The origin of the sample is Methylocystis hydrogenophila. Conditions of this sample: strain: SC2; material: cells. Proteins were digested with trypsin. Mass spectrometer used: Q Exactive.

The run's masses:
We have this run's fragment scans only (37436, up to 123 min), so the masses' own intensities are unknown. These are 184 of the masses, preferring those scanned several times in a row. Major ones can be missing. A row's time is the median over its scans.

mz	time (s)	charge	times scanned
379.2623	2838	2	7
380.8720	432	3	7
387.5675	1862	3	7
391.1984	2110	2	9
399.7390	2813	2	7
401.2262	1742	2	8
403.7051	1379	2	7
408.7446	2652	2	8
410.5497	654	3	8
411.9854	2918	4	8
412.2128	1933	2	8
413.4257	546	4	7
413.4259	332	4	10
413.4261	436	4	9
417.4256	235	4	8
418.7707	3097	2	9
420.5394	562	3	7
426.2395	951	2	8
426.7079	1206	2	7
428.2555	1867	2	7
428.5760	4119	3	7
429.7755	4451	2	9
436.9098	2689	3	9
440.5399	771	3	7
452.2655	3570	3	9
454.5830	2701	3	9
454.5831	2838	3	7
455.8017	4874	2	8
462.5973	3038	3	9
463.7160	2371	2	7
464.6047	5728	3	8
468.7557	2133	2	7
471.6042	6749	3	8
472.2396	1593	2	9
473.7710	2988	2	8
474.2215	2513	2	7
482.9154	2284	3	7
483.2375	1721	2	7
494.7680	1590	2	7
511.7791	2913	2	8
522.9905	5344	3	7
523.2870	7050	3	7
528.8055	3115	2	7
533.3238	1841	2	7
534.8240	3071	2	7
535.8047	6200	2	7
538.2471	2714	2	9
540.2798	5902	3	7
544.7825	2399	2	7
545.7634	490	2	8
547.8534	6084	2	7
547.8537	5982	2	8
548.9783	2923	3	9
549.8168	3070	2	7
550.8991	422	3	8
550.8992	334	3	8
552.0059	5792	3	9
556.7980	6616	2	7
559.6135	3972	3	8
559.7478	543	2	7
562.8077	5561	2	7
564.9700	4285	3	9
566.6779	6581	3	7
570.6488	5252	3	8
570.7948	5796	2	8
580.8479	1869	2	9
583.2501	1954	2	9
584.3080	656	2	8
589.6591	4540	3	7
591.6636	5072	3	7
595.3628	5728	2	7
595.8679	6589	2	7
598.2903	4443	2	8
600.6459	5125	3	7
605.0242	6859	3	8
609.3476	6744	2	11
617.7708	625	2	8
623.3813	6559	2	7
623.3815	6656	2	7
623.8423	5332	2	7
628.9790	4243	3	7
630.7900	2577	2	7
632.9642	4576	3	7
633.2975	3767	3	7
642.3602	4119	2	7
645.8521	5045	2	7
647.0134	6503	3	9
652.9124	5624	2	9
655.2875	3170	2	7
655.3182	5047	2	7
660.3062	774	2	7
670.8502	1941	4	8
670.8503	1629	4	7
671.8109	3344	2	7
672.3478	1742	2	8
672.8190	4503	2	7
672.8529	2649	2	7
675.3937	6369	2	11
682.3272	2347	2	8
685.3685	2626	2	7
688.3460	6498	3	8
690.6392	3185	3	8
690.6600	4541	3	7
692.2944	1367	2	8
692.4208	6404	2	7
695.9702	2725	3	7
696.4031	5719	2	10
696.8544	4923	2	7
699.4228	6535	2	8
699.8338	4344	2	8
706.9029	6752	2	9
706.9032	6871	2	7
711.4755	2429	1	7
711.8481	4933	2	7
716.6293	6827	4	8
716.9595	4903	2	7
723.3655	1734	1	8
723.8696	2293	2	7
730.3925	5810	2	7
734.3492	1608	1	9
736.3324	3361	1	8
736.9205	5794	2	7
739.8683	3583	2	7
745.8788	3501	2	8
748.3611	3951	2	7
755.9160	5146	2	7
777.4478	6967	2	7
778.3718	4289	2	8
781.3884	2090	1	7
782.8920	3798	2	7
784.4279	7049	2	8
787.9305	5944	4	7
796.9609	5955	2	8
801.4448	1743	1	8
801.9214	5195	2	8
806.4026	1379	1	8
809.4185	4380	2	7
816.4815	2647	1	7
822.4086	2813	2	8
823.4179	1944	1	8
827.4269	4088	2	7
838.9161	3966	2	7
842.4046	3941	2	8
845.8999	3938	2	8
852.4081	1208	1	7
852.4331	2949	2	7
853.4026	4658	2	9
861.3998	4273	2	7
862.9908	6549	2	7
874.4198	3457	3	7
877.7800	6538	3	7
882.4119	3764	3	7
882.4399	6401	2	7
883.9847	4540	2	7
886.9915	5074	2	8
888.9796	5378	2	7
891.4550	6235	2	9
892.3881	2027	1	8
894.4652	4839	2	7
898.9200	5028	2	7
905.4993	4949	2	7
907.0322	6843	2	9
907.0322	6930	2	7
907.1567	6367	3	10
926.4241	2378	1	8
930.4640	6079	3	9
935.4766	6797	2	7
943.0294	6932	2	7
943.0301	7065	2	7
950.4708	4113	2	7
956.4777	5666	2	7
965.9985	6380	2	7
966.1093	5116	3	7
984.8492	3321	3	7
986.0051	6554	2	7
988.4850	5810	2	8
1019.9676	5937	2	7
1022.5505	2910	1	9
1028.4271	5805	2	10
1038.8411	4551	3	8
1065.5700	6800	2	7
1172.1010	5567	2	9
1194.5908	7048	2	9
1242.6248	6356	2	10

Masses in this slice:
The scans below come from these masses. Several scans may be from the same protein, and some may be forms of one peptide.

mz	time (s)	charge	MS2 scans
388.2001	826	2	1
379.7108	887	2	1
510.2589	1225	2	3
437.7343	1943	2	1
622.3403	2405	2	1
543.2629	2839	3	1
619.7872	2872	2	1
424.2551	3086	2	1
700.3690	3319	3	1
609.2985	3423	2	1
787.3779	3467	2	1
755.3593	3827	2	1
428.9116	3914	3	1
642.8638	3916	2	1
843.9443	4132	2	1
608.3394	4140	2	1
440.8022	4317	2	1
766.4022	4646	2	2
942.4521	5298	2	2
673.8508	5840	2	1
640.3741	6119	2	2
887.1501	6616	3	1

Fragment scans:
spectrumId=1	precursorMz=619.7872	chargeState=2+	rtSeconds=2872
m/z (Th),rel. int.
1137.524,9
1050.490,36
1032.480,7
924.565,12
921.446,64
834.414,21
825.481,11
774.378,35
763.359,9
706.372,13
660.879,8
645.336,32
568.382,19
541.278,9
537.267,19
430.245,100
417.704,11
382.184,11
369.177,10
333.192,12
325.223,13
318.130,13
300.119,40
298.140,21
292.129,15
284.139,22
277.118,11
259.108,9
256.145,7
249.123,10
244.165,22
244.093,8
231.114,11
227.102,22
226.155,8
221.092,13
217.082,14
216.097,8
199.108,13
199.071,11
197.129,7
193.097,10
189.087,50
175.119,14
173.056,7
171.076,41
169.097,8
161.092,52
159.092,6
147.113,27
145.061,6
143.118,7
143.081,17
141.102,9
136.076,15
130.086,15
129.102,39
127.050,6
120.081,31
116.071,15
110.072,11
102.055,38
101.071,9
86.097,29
Peaks accounted for: 147.11 [y1], 333.19 [y2], 430.25 [y3], 645.34 [y5], 774.38 [y6], 921.45 [y7], 1050.49 [y8], 1137.52 [y9], 189.09 [b2], 318.13 [b3], 129.10 [y1-H2O], 130.09 [y1-NH3], 541.28 [y4-NH3], 1032.48 [y8-H2O], 171.08 [b2-H2O], 300.12 [b3-H2O], 161.09 [a2], 199.07 [internal-SE-H2O], 216.10 [internal-SQ], 217.08 [internal-SE], 249.12 [internal-EF-CO], 256.15 [internal-PW-CO], 259.11 [internal-EF-H2O], 277.12 [internal-EF], 284.14 [internal-PW], 101.07 [imm. Q], 102.06 [imm. E], 120.08 [imm. F], 159.09 [imm. W]
Best hit: TSEFESQPWK (99%)
Protein: DUF4189 domain-containing protein (F7D13_04540, A0ABX6EP43, Methylocystis rosea)

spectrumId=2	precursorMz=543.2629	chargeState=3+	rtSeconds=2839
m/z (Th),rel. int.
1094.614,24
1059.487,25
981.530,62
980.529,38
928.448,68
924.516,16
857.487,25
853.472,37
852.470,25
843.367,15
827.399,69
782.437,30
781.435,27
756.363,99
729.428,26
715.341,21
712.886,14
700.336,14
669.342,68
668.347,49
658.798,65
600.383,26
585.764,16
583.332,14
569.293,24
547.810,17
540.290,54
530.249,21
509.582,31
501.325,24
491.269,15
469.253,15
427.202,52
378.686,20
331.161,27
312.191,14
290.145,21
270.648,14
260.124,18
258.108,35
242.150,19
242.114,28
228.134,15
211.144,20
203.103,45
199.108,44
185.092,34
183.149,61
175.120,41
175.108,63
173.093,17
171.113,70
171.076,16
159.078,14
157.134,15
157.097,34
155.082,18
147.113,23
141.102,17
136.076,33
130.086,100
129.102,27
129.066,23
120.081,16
Peaks accounted for: 175.12 [y1], 290.15 [y2], 756.36 [y6], 378.69 [y6++], 827.40 [y7], 928.45 [y8], 1059.49 [y9], 530.25 [y9++], 658.80 [y12++], 715.34 [y13++], 509.58 [y14+++], 199.11 [b2], 312.19 [b3], 569.29 [b6], 700.34 [b7], 585.76 [y10-H2O++], 171.11 [a2], 242.15 [internal-IGA], 258.11 [internal-GAE]
Best hit: TPIGAEMTAGE(me)LH(ox)DR (90%)
Protein: Methionyl-tRNA formyltransferase (fmt, A0ABX6ELD3, Methylocystis rosea)

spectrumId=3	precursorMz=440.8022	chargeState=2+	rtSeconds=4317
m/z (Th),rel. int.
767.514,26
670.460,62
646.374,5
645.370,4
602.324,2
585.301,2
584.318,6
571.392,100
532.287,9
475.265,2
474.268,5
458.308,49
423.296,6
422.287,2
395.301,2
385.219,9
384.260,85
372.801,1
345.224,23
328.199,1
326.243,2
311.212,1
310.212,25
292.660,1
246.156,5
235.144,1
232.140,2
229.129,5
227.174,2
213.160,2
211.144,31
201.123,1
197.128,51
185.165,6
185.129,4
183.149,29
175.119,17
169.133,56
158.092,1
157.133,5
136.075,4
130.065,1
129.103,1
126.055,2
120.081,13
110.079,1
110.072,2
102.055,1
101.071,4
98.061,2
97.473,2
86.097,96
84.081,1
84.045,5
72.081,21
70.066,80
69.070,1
Peaks accounted for: 175.12 [y1], 246.16 [y2], 345.22 [y3], 458.31 [y4], 571.39 [y5], 670.46 [y6], 767.51 [y7], 384.26 [y7++], 211.14 [b2], 310.21 [b3], 423.30 [b4], 158.09 [y1-NH3], 229.13 [y2-NH3], 328.20 [y3-NH3], 183.15 [a2], 395.30 [a4], 169.13 [internal-PV-CO], 185.17 [internal-VI-CO], 197.13 [internal-PV], 213.16 [internal-VI], 227.17 [internal-IL], 326.24 [internal-VIL], 70.07 [imm. P], 72.08 [imm. V], 86.10 [imm. L/I]
Best hit: LPVILVAR (85%); or IPVILVAR (10%)
Protein: ATP-dependent dethiobiotin synthetase BioD (bioD, A0A3G8M0W1, Methylocystis rosea)
Likely interfering peptide: RLDFLAQELGR, charge 3, m/z 439.91; its peaks: 232.14 [y2], 385.22 [b3], 474.27 [y4], 532.29 [b4], 602.32 [y5], 645.37 [b5]

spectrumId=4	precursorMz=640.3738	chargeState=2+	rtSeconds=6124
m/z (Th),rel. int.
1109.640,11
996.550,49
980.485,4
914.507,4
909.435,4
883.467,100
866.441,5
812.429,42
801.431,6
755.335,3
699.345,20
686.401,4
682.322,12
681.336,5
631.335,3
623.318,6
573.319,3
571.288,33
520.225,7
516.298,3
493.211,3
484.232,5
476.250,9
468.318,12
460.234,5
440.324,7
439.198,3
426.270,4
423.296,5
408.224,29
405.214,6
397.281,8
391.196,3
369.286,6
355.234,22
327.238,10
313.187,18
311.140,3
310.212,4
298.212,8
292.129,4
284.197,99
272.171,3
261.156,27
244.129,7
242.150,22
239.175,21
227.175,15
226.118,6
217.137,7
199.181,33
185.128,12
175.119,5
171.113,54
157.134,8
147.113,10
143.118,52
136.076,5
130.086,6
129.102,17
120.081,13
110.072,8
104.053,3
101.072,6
Peaks accounted for: 147.11 [y1], 261.16 [y2], 408.22 [y3], 571.29 [y4], 699.35 [y5], 812.43 [y6], 883.47 [y7], 996.55 [y8], 1109.64 [y9], 171.11 [b2], 284.20 [b3], 397.28 [b4], 468.32 [b5], 129.10 [y1-H2O], 130.09 [y1-NH3], 244.13 [y2-NH3], 391.20 [y3-NH3], 682.32 [y5-NH3], 866.44 [y7-NH3], 143.12 [a2], 369.29 [a4], 440.32 [a5], 157.13 [internal-IA-CO], 185.13 [internal-IA], 199.18 [internal-LL-CO], 227.18 [internal-LL], 242.15 [internal-LQ], 292.13 [internal-QY], 298.21 [internal-LIA], 311.14 [internal-YF], 313.19 [internal-ALQ], 405.21 [internal-LQY], 426.27 [internal-IALQ], 439.20 [internal-QYF], 476.25 [internal-ALQY], 101.07 [imm. Q], 120.08 [imm. F], 136.08 [imm. Y]
Best hit: GLLIALQYFNK (99%)
Protein: DUF983 domain-containing protein (F7D13_04045, A0ABX6EIL6, Methylocystis rosea)

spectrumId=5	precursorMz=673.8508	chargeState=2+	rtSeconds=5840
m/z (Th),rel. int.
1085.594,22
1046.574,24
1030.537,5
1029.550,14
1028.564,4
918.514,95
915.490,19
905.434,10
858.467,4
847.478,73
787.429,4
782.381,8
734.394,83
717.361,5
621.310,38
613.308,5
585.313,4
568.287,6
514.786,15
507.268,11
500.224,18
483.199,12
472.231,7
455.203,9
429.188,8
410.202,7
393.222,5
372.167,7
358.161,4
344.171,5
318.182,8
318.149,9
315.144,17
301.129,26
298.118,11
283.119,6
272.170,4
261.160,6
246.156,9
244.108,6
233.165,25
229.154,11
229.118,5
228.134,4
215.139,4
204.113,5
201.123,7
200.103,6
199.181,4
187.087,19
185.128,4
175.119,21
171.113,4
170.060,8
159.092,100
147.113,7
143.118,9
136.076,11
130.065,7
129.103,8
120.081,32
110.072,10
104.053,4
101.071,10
Peaks accounted for: 175.12 [y1], 246.16 [y2], 393.22 [y3], 507.27 [y4], 621.31 [y5], 734.39 [y6], 847.48 [y7], 918.51 [y8], 1046.57 [y9], 301.13 [b3], 429.19 [b4], 500.22 [b5], 613.31 [b6], 717.36 [y6-NH3], 1029.55 [y9-NH3], 283.12 [b3-H2O], 483.20 [b5-NH3], 472.23 [a5], 585.31 [a6], 185.13 [internal-AI], 200.10 [internal-QA], 228.13 [internal-LN], 244.11 [internal-GW], 315.14 [internal-WQ], 372.17 [internal-GWQ], 101.07 [imm. Q], 120.08 [imm. F], 159.09 [imm. W]
Best hit: GGWQAILNNFAR (99%)
Protein: Activator of Hsp90 ATPase homologue 1/2-like C-terminal domain-containing protein (LMG27198_39640, A0A9W6LTY4, Methylocystis echinoides)

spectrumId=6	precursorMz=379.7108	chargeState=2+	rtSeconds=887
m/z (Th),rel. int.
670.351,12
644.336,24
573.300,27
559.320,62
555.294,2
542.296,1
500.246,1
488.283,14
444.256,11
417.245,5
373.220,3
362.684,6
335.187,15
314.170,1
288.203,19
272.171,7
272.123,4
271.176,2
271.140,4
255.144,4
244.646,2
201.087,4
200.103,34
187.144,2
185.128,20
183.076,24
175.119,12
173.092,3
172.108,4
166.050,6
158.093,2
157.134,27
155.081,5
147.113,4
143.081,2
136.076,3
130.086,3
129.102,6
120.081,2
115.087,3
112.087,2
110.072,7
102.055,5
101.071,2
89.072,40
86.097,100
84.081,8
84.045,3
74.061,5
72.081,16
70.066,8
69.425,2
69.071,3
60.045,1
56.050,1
Peaks accounted for: 175.12 [y1], 272.17 [y2], 373.22 [y3], 444.26 [y4], 573.30 [y5], 185.13 [b2], 314.17 [b3], 158.09 [y1-NH3], 255.14 [y2-NH3], 555.29 [y5-H2O], 157.13 [a2], 155.08 [internal-AT-H2O], 173.09 [internal-AT], 183.08 [internal-EA-H2O], 201.09 [internal-EA], 70.07 [imm. P], 74.06 [imm. T], 84.05 [imm. E-H2O], 86.10 [imm. L/I], 102.06 [imm. E], 112.09 [imm. R-NH3]
Best hit: AIEATPR isolated at M+1 (85%)
Protein: Protein-L-isoaspartate O-methyltransferase (F7D13_01205, A0ABX6ECV4, Methylocystis rosea)

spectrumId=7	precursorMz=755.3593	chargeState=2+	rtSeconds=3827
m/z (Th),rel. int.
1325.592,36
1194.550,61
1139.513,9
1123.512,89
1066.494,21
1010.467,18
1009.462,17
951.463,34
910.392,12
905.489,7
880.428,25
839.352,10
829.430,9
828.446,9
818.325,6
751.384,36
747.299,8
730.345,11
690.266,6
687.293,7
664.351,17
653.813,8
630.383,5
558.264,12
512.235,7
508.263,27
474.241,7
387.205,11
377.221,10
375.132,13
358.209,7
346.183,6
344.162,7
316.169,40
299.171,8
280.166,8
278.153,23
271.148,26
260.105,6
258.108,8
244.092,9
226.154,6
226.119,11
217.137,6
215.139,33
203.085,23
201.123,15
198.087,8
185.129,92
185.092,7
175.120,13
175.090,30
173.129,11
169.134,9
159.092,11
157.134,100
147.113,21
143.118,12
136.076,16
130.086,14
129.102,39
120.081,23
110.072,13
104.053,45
Peaks accounted for: 147.11 [y1], 278.15 [y2], 377.22 [y3], 508.26 [y4], 664.35 [y6], 751.38 [y7], 880.43 [y8], 951.46 [y9], 1066.49 [y10], 1123.51 [y11], 1194.55 [y12], 1325.59 [y13], 185.13 [b2], 316.17 [b3], 387.21 [b4], 129.10 [y1-H2O], 130.09 [y1-NH3], 157.13 [a2], 175.09 [internal-MA-CO], 203.09 [internal-MA], 244.09 [internal-AGD], 260.11 [internal-MAG], 375.13 [internal-MAGD], 104.05 [imm. M]
Best hit: AIMAGDAESGVMVMK (99%)
Protein: Methionyl-tRNA formyltransferase (fmt, A0ABX6ELD3, Methylocystis rosea)

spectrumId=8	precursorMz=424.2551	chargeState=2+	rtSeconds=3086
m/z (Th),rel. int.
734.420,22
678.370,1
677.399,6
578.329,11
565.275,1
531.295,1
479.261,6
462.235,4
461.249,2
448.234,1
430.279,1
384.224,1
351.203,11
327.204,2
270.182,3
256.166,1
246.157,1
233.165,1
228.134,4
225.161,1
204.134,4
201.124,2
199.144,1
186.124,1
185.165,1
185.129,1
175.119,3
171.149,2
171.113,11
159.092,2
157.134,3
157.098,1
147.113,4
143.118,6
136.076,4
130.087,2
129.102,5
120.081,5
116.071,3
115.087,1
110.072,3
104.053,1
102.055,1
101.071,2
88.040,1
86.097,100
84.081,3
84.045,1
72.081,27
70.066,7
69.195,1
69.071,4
Peaks accounted for: 147.11 [y1], 204.13 [y2], 351.20 [y3], 479.26 [y4], 578.33 [y5], 677.40 [y6], 734.42 [y7], 171.11 [b2], 270.18 [b3], 129.10 [y1-H2O], 130.09 [y1-NH3], 186.12 [y2-H2O], 461.25 [y4-H2O], 462.24 [y4-NH3], 143.12 [a2], 157.10 [internal-GV], 171.15 [internal-VV-CO], 199.14 [internal-VV], 228.13 [internal-VQ], 256.17 [internal-GVV], 327.20 [internal-VVQ], 384.22 [internal-GVVQ], 72.08 [imm. V], 84.05 [imm. Q-NH3], 84.08 [imm. K-NH3], 86.10 [imm. L/I], 101.07 [imm. Q], 120.08 [imm. F]
Best hit: IGVVQFGK (99%)
Protein: Corrinoid adenosyltransferase (cobO, A0A3G8M976, Methylocystis rosea)

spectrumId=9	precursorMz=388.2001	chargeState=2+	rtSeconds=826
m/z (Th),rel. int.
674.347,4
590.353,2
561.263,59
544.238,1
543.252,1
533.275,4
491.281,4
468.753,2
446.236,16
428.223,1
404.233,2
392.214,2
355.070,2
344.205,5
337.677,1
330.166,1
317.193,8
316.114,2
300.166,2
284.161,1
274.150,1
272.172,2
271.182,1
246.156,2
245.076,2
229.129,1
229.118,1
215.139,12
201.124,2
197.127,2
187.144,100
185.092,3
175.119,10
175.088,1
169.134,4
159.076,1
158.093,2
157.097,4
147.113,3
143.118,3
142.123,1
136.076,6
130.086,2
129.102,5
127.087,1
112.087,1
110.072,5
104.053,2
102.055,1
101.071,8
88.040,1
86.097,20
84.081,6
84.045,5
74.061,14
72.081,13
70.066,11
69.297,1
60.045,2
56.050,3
Peaks accounted for: 175.12 [y1], 246.16 [y2], 317.19 [y3], 446.24 [y4], 561.26 [y5], 674.35 [y6], 337.68 [y6++], 215.14 [b2], 330.17 [b3], 158.09 [y1-NH3], 229.13 [y2-NH3], 300.17 [y3-NH3], 428.22 [y4-H2O], 543.25 [y5-H2O], 544.24 [y5-NH3], 197.13 [b2-H2O], 74.06 [a1], 187.14 [a2], 201.12 [internal-LD-CO], 229.12 [internal-LD], 245.08 [internal-DE], 316.11 [internal-DEA], 84.05 [imm. E-H2O], 86.10 [imm. L/I], 88.04 [imm. D], 102.06 [imm. E], 112.09 [imm. R-NH3]
Best hit: TLDEAAR (99%)
Protein: Gamma carbonic anhydrase family protein (F7D13_13890, A0ABX6EK10, Methylocystis rosea)

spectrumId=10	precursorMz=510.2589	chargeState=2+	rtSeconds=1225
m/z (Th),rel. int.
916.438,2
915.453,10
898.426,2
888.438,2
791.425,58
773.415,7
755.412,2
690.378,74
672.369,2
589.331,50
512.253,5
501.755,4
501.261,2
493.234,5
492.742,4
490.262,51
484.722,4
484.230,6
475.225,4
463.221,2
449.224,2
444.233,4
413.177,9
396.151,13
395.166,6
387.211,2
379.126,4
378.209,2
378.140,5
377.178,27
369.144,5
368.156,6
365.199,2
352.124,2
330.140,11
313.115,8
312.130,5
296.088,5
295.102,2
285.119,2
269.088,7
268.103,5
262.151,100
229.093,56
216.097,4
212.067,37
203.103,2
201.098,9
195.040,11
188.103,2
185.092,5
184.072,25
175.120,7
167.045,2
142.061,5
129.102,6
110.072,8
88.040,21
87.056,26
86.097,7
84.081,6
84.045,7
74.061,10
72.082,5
Peaks accounted for: nothing assigned
Best hit: no confident match

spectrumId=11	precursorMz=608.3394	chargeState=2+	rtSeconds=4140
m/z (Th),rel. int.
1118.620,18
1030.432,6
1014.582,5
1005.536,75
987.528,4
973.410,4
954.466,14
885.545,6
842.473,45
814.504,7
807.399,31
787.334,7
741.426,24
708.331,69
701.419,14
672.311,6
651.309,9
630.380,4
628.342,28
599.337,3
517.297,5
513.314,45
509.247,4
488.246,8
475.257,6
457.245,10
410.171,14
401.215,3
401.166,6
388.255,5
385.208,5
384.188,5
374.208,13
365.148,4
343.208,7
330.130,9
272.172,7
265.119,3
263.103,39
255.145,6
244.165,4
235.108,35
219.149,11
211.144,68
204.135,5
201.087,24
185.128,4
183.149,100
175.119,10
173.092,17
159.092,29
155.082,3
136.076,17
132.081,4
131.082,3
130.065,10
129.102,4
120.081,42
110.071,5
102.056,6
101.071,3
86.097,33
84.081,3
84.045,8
Peaks accounted for: 175.12 [y1], 272.17 [y2], 343.21 [y3], 513.31 [y5], 628.34 [y6], 741.43 [y7], 842.47 [y8], 1005.54 [y9], 1118.62 [y10], 211.14 [b2], 374.21 [b3], 475.26 [b4], 255.15 [y2-NH3], 987.53 [y9-H2O], 457.25 [b4-H2O], 183.15 [a2], 599.34 [precursor-H2O++], 185.13 [internal-IA], 265.12 [internal-YT], 86.10 [imm. L/I], 136.08 [imm. Y]
Best hit: PLYTIDGIAPR (99%)
Protein: Gamma carbonic anhydrase family protein (F7D13_13890, A0ABX6EK10, Methylocystis rosea)
Likely interfering peptide: WGWDYYGNR, charge 2, m/z 608.76; its peaks: 509.25 [y4], 672.31 [y5], 787.33 [y6], 1030.43 [y8]

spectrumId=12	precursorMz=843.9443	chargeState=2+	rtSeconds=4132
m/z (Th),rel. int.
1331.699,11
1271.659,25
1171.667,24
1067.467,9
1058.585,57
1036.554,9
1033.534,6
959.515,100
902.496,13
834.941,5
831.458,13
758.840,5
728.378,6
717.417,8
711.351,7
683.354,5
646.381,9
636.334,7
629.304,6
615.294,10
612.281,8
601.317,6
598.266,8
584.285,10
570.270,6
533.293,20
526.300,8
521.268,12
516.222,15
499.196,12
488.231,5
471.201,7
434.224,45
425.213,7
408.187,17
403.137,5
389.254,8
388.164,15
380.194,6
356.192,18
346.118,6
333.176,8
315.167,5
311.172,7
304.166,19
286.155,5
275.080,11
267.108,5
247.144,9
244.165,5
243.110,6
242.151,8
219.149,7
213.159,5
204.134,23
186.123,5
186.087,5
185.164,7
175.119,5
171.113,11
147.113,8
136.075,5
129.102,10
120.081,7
Peaks accounted for: 147.11 [y1], 204.13 [y2], 333.18 [y3], 434.22 [y4], 533.29 [y5], 646.38 [y6], 717.42 [y7], 831.46 [y8], 902.50 [y9], 959.52 [y10], 1058.59 [y11], 1171.67 [y12], 1331.70 [y13], 171.11 [b2], 242.15 [b3], 356.19 [b4], 516.22 [b5], 629.30 [b6], 728.38 [b7], 129.10 [y1-H2O], 186.12 [y2-H2O], 315.17 [y3-H2O], 499.20 [b5-NH3], 612.28 [b6-NH3], 711.35 [b7-NH3], 488.23 [a5], 601.32 [a6], 834.94 [precursor-H2O++], 185.16 [internal-LV-CO], 186.09 [internal-AN], 213.16 [internal-LV], 243.11 [internal-GAN], 275.08 [internal-NC(cam)], 346.12 [internal-ANC(cam)], 388.16 [internal-NC(cam)L], 403.14 [internal-GANC(cam)]
Best hit: IGANC(cam)LVGANALVTEGK (99%)
Protein: Gamma carbonic anhydrase family protein (F7D13_13890, A0ABX6EK10, Methylocystis rosea)

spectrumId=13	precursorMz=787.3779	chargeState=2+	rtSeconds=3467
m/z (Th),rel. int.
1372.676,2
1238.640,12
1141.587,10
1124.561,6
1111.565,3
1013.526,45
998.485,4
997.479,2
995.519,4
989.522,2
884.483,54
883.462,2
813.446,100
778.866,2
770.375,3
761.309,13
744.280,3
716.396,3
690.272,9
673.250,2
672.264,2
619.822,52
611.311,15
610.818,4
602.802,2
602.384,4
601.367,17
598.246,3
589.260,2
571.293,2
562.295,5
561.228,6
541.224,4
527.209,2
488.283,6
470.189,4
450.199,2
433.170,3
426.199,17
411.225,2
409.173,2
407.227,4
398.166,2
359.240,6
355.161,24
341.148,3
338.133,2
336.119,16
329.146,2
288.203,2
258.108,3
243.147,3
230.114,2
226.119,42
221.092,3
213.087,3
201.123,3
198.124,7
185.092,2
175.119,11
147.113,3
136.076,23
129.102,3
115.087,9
Peaks accounted for: 175.12 [y1], 288.20 [y2], 359.24 [y3], 488.28 [y4], 601.37 [y5], 716.40 [y6], 813.45 [y7], 407.23 [y7++], 884.48 [y8], 1013.53 [y9], 1141.59 [y10], 571.29 [y10++], 1238.64 [y11], 619.82 [y11++], 221.09 [b2], 336.12 [b3], 433.17 [b4], 561.23 [b5], 690.27 [b6], 761.31 [b7], 995.52 [y9-H2O], 1124.56 [y10-NH3], 562.30 [y10-H2O++], 610.82 [y11-H2O++], 611.31 [y11-NH3++], 672.26 [b6-H2O], 673.25 [b6-NH3], 744.28 [b7-NH3], 778.87 [precursor-NH3++], 185.09 [internal-DP-CO], 198.12 [internal-PQ-CO], 213.09 [internal-DP], 226.12 [internal-PQ], 230.11 [internal-QE-CO], 258.11 [internal-QE], 329.15 [internal-QEA], 341.15 [internal-DPQ], 355.16 [internal-PQE], 398.17 [internal-GDPQ], 426.20 [internal-PQEA], 470.19 [internal-DPQE], 136.08 [imm. Y]
Best hit: YGDPQEAPDIEAIR (99%)
Protein: Dienelactone hydrolase family protein (F7D13_12645, A0ABX6ELK8, Methylocystis rosea)

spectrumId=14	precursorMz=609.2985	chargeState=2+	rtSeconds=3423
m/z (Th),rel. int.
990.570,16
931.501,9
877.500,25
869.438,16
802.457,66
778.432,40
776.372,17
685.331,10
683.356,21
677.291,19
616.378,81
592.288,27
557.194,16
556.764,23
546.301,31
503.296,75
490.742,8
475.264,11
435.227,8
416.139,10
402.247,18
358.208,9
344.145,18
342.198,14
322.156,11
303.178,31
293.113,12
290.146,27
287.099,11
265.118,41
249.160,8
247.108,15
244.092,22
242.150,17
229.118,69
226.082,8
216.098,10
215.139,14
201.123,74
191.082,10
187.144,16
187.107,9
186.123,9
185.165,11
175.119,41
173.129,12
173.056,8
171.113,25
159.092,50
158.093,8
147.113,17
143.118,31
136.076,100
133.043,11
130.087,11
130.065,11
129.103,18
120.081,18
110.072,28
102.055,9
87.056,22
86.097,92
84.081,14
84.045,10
Peaks accounted for: 175.12 [y1], 303.18 [y3], 402.25 [y4], 503.30 [y5], 616.38 [y6], 802.46 [y7], 931.50 [y8], 173.06 [b2], 287.10 [b3], 416.14 [b4], 158.09 [y1-NH3], 84.05 [imm. E-H2O], 86.10 [imm. L/I], 87.06 [imm. N], 102.06 [imm. E], 159.09 [imm. W]
Best hit: GDNEWITVGAR (99%)
Protein: Gamma carbonic anhydrase family protein (F7D13_13890, A0ABX6EK10, Methylocystis rosea)

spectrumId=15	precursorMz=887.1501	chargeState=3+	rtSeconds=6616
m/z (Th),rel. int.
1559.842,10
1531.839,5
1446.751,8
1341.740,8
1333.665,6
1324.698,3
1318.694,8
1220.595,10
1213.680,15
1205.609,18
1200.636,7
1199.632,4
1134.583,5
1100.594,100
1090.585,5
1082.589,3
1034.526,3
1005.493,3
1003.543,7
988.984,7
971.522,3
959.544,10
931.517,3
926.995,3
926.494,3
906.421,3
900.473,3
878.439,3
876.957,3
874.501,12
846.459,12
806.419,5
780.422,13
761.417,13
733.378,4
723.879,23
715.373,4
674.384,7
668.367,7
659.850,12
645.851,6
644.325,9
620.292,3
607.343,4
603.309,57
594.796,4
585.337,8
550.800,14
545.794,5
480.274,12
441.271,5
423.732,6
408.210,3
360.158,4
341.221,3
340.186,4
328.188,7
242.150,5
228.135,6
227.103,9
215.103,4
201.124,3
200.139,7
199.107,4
Peaks accounted for: 674.38 [y6], 761.42 [y7], 874.50 [y8], 1003.54 [y9], 1100.59 [y10], 550.80 [y10++], 1213.68 [y11], 607.34 [y11++], 1341.74 [y12], 408.21 [b3], 620.29 [b5], 733.38 [b6], 846.46 [b7], 423.73 [b7++], 959.54 [b8], 480.27 [b8++], 1090.59 [b9], 545.79 [b9++], 1205.61 [b10], 603.31 [b10++], 1318.69 [b11], 659.85 [b11++], 1446.75 [b12], 723.88 [b12++], 1559.84 [b13], 780.42 [b13++], 1082.59 [y10-H2O], 594.80 [b10-NH3++], 1134.58 [b20-NH3++], 1531.84 [a13], 199.11 [internal-PE-CO], 201.12 [internal-IS], 227.10 [internal-PE], 242.15 [internal-IQ], 340.19 [internal-LPE], 360.16 [internal-LMD]
Best hit: NHRPDLILMDIQLPEISGLEVTR (90%)
Protein: Response regulator (EHO51_10210, A0A3G8M5R6, Methylocystis rosea)

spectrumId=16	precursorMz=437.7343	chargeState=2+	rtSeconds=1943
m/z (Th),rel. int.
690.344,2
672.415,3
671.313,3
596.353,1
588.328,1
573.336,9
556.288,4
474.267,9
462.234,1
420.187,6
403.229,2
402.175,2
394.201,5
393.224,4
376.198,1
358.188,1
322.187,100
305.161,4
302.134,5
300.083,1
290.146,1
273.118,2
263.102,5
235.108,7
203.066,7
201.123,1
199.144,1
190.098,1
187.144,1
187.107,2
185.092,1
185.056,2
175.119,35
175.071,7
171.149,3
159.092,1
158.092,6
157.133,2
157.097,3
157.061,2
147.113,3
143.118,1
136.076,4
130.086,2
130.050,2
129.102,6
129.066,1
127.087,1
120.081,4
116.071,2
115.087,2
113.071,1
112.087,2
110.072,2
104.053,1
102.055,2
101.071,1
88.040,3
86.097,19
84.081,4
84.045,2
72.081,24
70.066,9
Peaks accounted for: 175.12 [y1], 290.15 [y2], 403.23 [y3], 474.27 [y4], 573.34 [y5], 203.07 [b2], 302.13 [b3], 158.09 [y1-NH3], 273.12 [y2-NH3], 185.06 [b2-H2O], 175.07 [a2], 72.08 [imm. V], 86.10 [imm. L/I], 88.04 [imm. D], 112.09 [imm. R-NH3]
Best hit: SDVVAIDR (99%)
Protein: Magnesium transport protein CorA (corA, A0ABX6EH85, Methylocystis rosea)

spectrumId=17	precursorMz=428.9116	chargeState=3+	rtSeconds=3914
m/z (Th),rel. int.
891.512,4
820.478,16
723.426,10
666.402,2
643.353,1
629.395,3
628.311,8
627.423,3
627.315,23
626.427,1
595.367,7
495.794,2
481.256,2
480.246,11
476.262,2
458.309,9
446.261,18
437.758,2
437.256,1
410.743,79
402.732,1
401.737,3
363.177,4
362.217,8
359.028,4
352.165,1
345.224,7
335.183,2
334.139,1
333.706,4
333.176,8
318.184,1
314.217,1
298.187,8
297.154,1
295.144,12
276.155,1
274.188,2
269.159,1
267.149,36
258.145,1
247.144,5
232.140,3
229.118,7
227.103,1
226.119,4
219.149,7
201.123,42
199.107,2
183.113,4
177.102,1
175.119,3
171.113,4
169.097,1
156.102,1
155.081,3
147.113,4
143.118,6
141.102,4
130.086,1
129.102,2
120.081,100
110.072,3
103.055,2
Peaks accounted for: 175.12 [y1], 232.14 [y2], 345.22 [y3], 458.31 [y4], 595.37 [y5], 298.19 [y5++], 666.40 [y6], 333.71 [y6++], 723.43 [y7], 362.22 [y7++], 820.48 [y8], 410.74 [y8++], 891.51 [y9], 446.26 [y9++], 495.79 [y10++], 295.14 [b2], 267.15 [a2], 141.10 [internal-AP-CO], 143.12 [internal-VA-CO], 155.08 [internal-PG], 169.10 [internal-AP], 171.11 [internal-VA], 219.15 [internal-FV-CO], 226.12 [internal-APG], 247.14 [internal-FV], 297.15 [internal-APGA], 318.18 [internal-FVA], 363.18 [internal-PGAH], 476.26 [internal-PGAHI], 110.07 [imm. H], 120.08 [imm. F]
Best hit: FFVAPGAHIIGR (99%)
Protein: Gamma carbonic anhydrase family protein (F7D13_13890, A0ABX6EK10, Methylocystis rosea)

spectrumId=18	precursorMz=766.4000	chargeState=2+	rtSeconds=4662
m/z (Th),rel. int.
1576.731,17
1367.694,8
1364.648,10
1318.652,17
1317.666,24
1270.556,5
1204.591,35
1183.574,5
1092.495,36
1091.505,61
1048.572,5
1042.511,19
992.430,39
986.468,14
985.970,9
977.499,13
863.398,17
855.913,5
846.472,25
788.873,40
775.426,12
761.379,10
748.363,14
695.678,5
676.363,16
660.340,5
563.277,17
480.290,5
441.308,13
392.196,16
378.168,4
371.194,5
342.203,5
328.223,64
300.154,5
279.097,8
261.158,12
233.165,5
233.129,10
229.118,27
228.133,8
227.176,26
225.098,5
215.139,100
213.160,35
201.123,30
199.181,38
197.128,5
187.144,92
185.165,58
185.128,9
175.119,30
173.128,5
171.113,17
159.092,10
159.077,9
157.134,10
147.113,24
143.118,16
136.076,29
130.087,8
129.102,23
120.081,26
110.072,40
Peaks accounted for: 147.11 [y1], 392.20 [y3], 748.36 [y6], 863.40 [y7], 992.43 [y8], 1091.51 [y9], 1204.59 [y10], 1317.67 [y11], 215.14 [b2], 328.22 [b3], 441.31 [b4], 129.10 [y1-H2O], 130.09 [y1-NH3], 197.13 [b2-H2O], 1367.69 [b12-H2O], 187.14 [a2], 342.20 [internal-IVE]
Best hit: TILIVEDNELNMK (90%)
Protein: Response regulator (EHO51_10210, A0A3G8M5R6, Methylocystis rosea)

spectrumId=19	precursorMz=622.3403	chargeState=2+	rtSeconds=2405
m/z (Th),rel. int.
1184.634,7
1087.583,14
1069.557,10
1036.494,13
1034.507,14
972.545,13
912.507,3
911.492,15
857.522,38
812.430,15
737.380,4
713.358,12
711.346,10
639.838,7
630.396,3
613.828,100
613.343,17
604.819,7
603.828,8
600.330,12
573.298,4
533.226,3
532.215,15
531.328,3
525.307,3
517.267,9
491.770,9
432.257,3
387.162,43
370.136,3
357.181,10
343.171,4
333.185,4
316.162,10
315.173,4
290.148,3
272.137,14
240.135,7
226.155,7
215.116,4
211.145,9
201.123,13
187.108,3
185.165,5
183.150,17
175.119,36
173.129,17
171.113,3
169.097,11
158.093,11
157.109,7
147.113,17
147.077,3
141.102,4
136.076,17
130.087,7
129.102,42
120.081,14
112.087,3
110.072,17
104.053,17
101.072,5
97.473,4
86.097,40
Peaks accounted for: 175.12 [y1], 333.19 [y3], 432.26 [y4], 531.33 [y5], 630.40 [y6], 857.52 [y8], 972.55 [y9], 1087.58 [y10], 272.14 [b2], 387.16 [b3], 713.36 [b6], 357.18 [b6++], 812.43 [b7], 911.49 [b8], 1069.56 [b10], 157.11 [y1-H2O], 158.09 [y1-NH3], 215.12 [y2-NH3], 315.17 [y3-H2O], 316.16 [y3-NH3], 370.14 [b3-NH3], 613.34 [precursor-H2O++], 613.83 [precursor-NH3++], 173.13 [internal-VT-CO], 201.12 [internal-VT], 86.10 [imm. L/I], 112.09 [imm. R-NH3]
Best hit: RDDLNVVVTGR (99%)
Protein: Corrinoid adenosyltransferase (cobO, A0A3G8M976, Methylocystis rosea)

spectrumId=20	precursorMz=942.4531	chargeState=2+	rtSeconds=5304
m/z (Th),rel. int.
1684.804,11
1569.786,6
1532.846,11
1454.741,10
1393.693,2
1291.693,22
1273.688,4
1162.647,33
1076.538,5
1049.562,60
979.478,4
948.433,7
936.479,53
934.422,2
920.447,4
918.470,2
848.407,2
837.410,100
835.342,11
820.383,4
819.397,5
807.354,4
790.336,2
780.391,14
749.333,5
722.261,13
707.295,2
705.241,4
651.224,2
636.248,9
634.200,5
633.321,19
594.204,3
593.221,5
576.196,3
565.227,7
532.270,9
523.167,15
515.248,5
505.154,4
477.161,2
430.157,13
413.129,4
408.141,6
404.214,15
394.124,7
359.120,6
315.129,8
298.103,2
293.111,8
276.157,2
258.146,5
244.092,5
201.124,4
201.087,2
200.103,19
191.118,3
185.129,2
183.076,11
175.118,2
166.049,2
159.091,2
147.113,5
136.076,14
Peaks accounted for: nothing assigned
Best hit: unknown

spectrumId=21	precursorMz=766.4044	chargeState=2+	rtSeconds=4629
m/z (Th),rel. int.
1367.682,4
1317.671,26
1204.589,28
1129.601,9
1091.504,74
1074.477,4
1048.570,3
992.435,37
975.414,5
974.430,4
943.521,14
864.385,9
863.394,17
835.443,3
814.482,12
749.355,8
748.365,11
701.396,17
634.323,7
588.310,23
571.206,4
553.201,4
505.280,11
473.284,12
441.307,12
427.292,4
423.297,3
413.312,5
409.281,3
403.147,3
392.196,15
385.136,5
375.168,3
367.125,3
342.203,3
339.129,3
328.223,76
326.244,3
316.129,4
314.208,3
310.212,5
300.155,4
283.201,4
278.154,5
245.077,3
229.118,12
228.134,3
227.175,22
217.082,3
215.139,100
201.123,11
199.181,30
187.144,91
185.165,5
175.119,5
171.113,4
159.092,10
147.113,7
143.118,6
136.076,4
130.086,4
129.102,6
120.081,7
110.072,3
Same precursor as scan 18. Shared peaks include scan 18's y1, y3, y6, y7, y8, y9, y10 and y11.
Peaks accounted for: 147.11 [y1], 278.15 [y2], 392.20 [y3], 505.28 [y4], 634.32 [y5], 748.37 [y6], 863.39 [y7], 992.44 [y8], 1091.50 [y9], 1204.59 [y10], 1317.67 [y11], 215.14 [b2], 328.22 [b3], 441.31 [b4], 129.10 [y1-H2O], 130.09 [y1-NH3], 375.17 [y3-NH3], 974.43 [y8-H2O], 975.41 [y8-NH3], 1074.48 [y9-NH3], 310.21 [b3-H2O], 423.30 [b4-H2O], 1367.68 [b12-H2O], 187.14 [a2], 413.31 [a4], 199.18 [internal-IL-CO], 201.12 [internal-VE-CO], 217.08 [internal-ED-CO], 227.18 [internal-IL], 228.13 [internal-LN], 229.12 [internal-VE], 245.08 [internal-ED], 326.24 [internal-LIV], 342.20 [internal-IVE]
Best hit: TILIVEDNELNMK (99%)
Protein: Response regulator (EHO51_10210, A0A3G8M5R6, Methylocystis rosea)

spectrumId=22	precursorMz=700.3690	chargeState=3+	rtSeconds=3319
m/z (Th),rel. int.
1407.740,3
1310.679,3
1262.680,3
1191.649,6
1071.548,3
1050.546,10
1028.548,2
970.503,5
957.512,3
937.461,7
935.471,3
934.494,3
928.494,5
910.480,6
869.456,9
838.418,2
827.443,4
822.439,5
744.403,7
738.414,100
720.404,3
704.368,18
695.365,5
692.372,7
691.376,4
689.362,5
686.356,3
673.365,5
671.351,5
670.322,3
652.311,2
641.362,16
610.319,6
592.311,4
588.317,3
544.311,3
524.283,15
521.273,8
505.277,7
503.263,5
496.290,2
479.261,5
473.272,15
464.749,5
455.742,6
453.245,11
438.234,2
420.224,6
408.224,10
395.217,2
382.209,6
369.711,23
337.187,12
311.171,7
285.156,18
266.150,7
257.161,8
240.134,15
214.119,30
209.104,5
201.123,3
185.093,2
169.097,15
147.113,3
Peaks accounted for: 395.22 [y6++], 957.51 [y8], 479.26 [y8++], 1071.55 [y9], 744.40 [b6], 408.22 [b7++], 1028.55 [b9], 1310.68 [b12], 869.46 [y7-NH3]
Best hit: (ac)-MKITVEANVNAPITDVWR (30%)
Protein: Activator of Hsp90 ATPase homologue 1/2-like C-terminal domain-containing protein (LMG27198_39640, A0A9W6LTY4, Methylocystis echinoides), if the peptide is right

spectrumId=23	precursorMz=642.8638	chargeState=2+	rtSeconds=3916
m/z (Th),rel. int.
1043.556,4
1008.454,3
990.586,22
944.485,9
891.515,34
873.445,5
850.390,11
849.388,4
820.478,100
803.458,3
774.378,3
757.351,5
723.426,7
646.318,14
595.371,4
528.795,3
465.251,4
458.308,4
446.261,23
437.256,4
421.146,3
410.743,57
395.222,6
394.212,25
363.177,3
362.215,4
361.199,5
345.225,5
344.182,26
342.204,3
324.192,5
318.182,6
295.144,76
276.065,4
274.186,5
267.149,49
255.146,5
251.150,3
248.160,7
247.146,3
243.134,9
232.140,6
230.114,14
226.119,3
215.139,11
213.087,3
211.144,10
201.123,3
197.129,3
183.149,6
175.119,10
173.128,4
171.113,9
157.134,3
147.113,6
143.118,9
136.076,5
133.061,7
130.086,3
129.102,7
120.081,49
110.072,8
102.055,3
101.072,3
The same neutral mass as scan 17, in a different charge state and at about the same time. Shared peaks include that scan's y4, y5, y7, y7++, y8, y8++, y9 and y9++.
Peaks accounted for: 175.12 [y1], 232.14 [y2], 345.23 [y3], 458.31 [y4], 595.37 [y5], 723.43 [y7], 362.22 [y7++], 820.48 [y8], 410.74 [y8++], 891.52 [y9], 446.26 [y9++], 990.59 [y10], 295.14 [b2], 394.21 [b3], 465.25 [b4], 803.46 [y8-NH3], 267.15 [a2], 437.26 [a4], 143.12 [internal-VA-CO], 171.11 [internal-VA], 226.12 [internal-APG], 247.15 [internal-FV], 251.15 [internal-HI], 318.18 [internal-FVA], 363.18 [internal-PGAH], 110.07 [imm. H], 120.08 [imm. F]
Best hit: FFVAPGAHIIGR (99%)
Protein: Gamma carbonic anhydrase family protein (F7D13_13890, A0ABX6EK10, Methylocystis rosea)

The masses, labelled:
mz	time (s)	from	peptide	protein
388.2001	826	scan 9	TLDEAAR	Gamma carbonic anhydrase family protein (A0ABX6EK10)
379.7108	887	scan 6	AIEATPR isolated at M+1	Protein-L-isoaspartate O-methyltransferase (A0ABX6ECV4)
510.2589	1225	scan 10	unknown	-
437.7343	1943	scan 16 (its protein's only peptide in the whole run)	SDVVAIDR	corA (rests on one peptide)
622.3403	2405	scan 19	RDDLNVVVTGR	cobO
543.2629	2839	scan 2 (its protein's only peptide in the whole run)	TPIGAEMTAGE(me)LH(ox)DR	fmt (rests on one peptide)
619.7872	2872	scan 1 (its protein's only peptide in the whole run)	TSEFESQPWK	DUF4189 domain-containing protein (A0ABX6EP43) (rests on one peptide)
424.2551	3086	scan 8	IGVVQFGK	cobO
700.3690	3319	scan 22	(ac)-MKITVEANVNAPITDVWR (only a guess)	Activator of Hsp90 ATPase homologue 1/2-like C-terminal domain-containing protein (A0A9W6LTY4), if the peptide is right
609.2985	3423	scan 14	GDNEWITVGAR	Gamma carbonic anhydrase family protein (A0ABX6EK10)
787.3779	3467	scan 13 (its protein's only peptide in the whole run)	YGDPQEAPDIEAIR	Dienelactone hydrolase family protein (A0ABX6ELK8) (rests on one peptide)
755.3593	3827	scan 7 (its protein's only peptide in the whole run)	AIMAGDAESGVMVMK	fmt (rests on one peptide)
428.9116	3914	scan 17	FFVAPGAHIIGR	Gamma carbonic anhydrase family protein (A0ABX6EK10)
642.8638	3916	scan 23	FFVAPGAHIIGR	Gamma carbonic anhydrase family protein (A0ABX6EK10)
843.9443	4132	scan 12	IGANC(cam)LVGANALVTEGK	Gamma carbonic anhydrase family protein (A0ABX6EK10)
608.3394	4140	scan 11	PLYTIDGIAPR	Gamma carbonic anhydrase family protein (A0ABX6EK10)
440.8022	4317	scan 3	LPVILVAR	bioD
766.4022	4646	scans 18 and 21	TILIVEDNELNMK	Response regulator (A0A3G8M5R6)
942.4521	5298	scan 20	unknown	-
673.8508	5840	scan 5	GGWQAILNNFAR	Activator of Hsp90 ATPase homologue 1/2-like C-terminal domain-containing protein (A0A9W6LTY4)
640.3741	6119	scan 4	GLLIALQYFNK	DUF983 domain-containing protein (A0ABX6EIL6)
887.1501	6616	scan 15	NHRPDLILMDIQLPEISGLEVTR	Response regulator (A0A3G8M5R6)

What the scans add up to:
- Scans 2 and 7: 2 peptides of Methionyl-tRNA formyltransferase (fmt, A0ABX6ELD3, Methylocystis rosea). These scans cover residues 123-137 and 153-167 of its 308 residues.
- Scans 8 and 19: 2 peptides of Corrinoid adenosyltransferase (cobO, A0A3G8M976, Methylocystis rosea). These scans cover residues 64-71 and 165-175 of its 210 residues.
- Scans 9, 11, 12, 14, 17 and 23: 5 peptides of Gamma carbonic anhydrase family protein (F7D13_13890, A0ABX6EK10, Methylocystis rosea). These scans cover residues 2-12, 19-30, 47-57, 111-127 and 145-151 of its 176 residues.
- Scans 15, 18 and 21: 2 peptides of Response regulator (EHO51_10210, A0A3G8M5R6, Methylocystis rosea). These scans cover residues 4-16 and 44-66 of its 124 residues.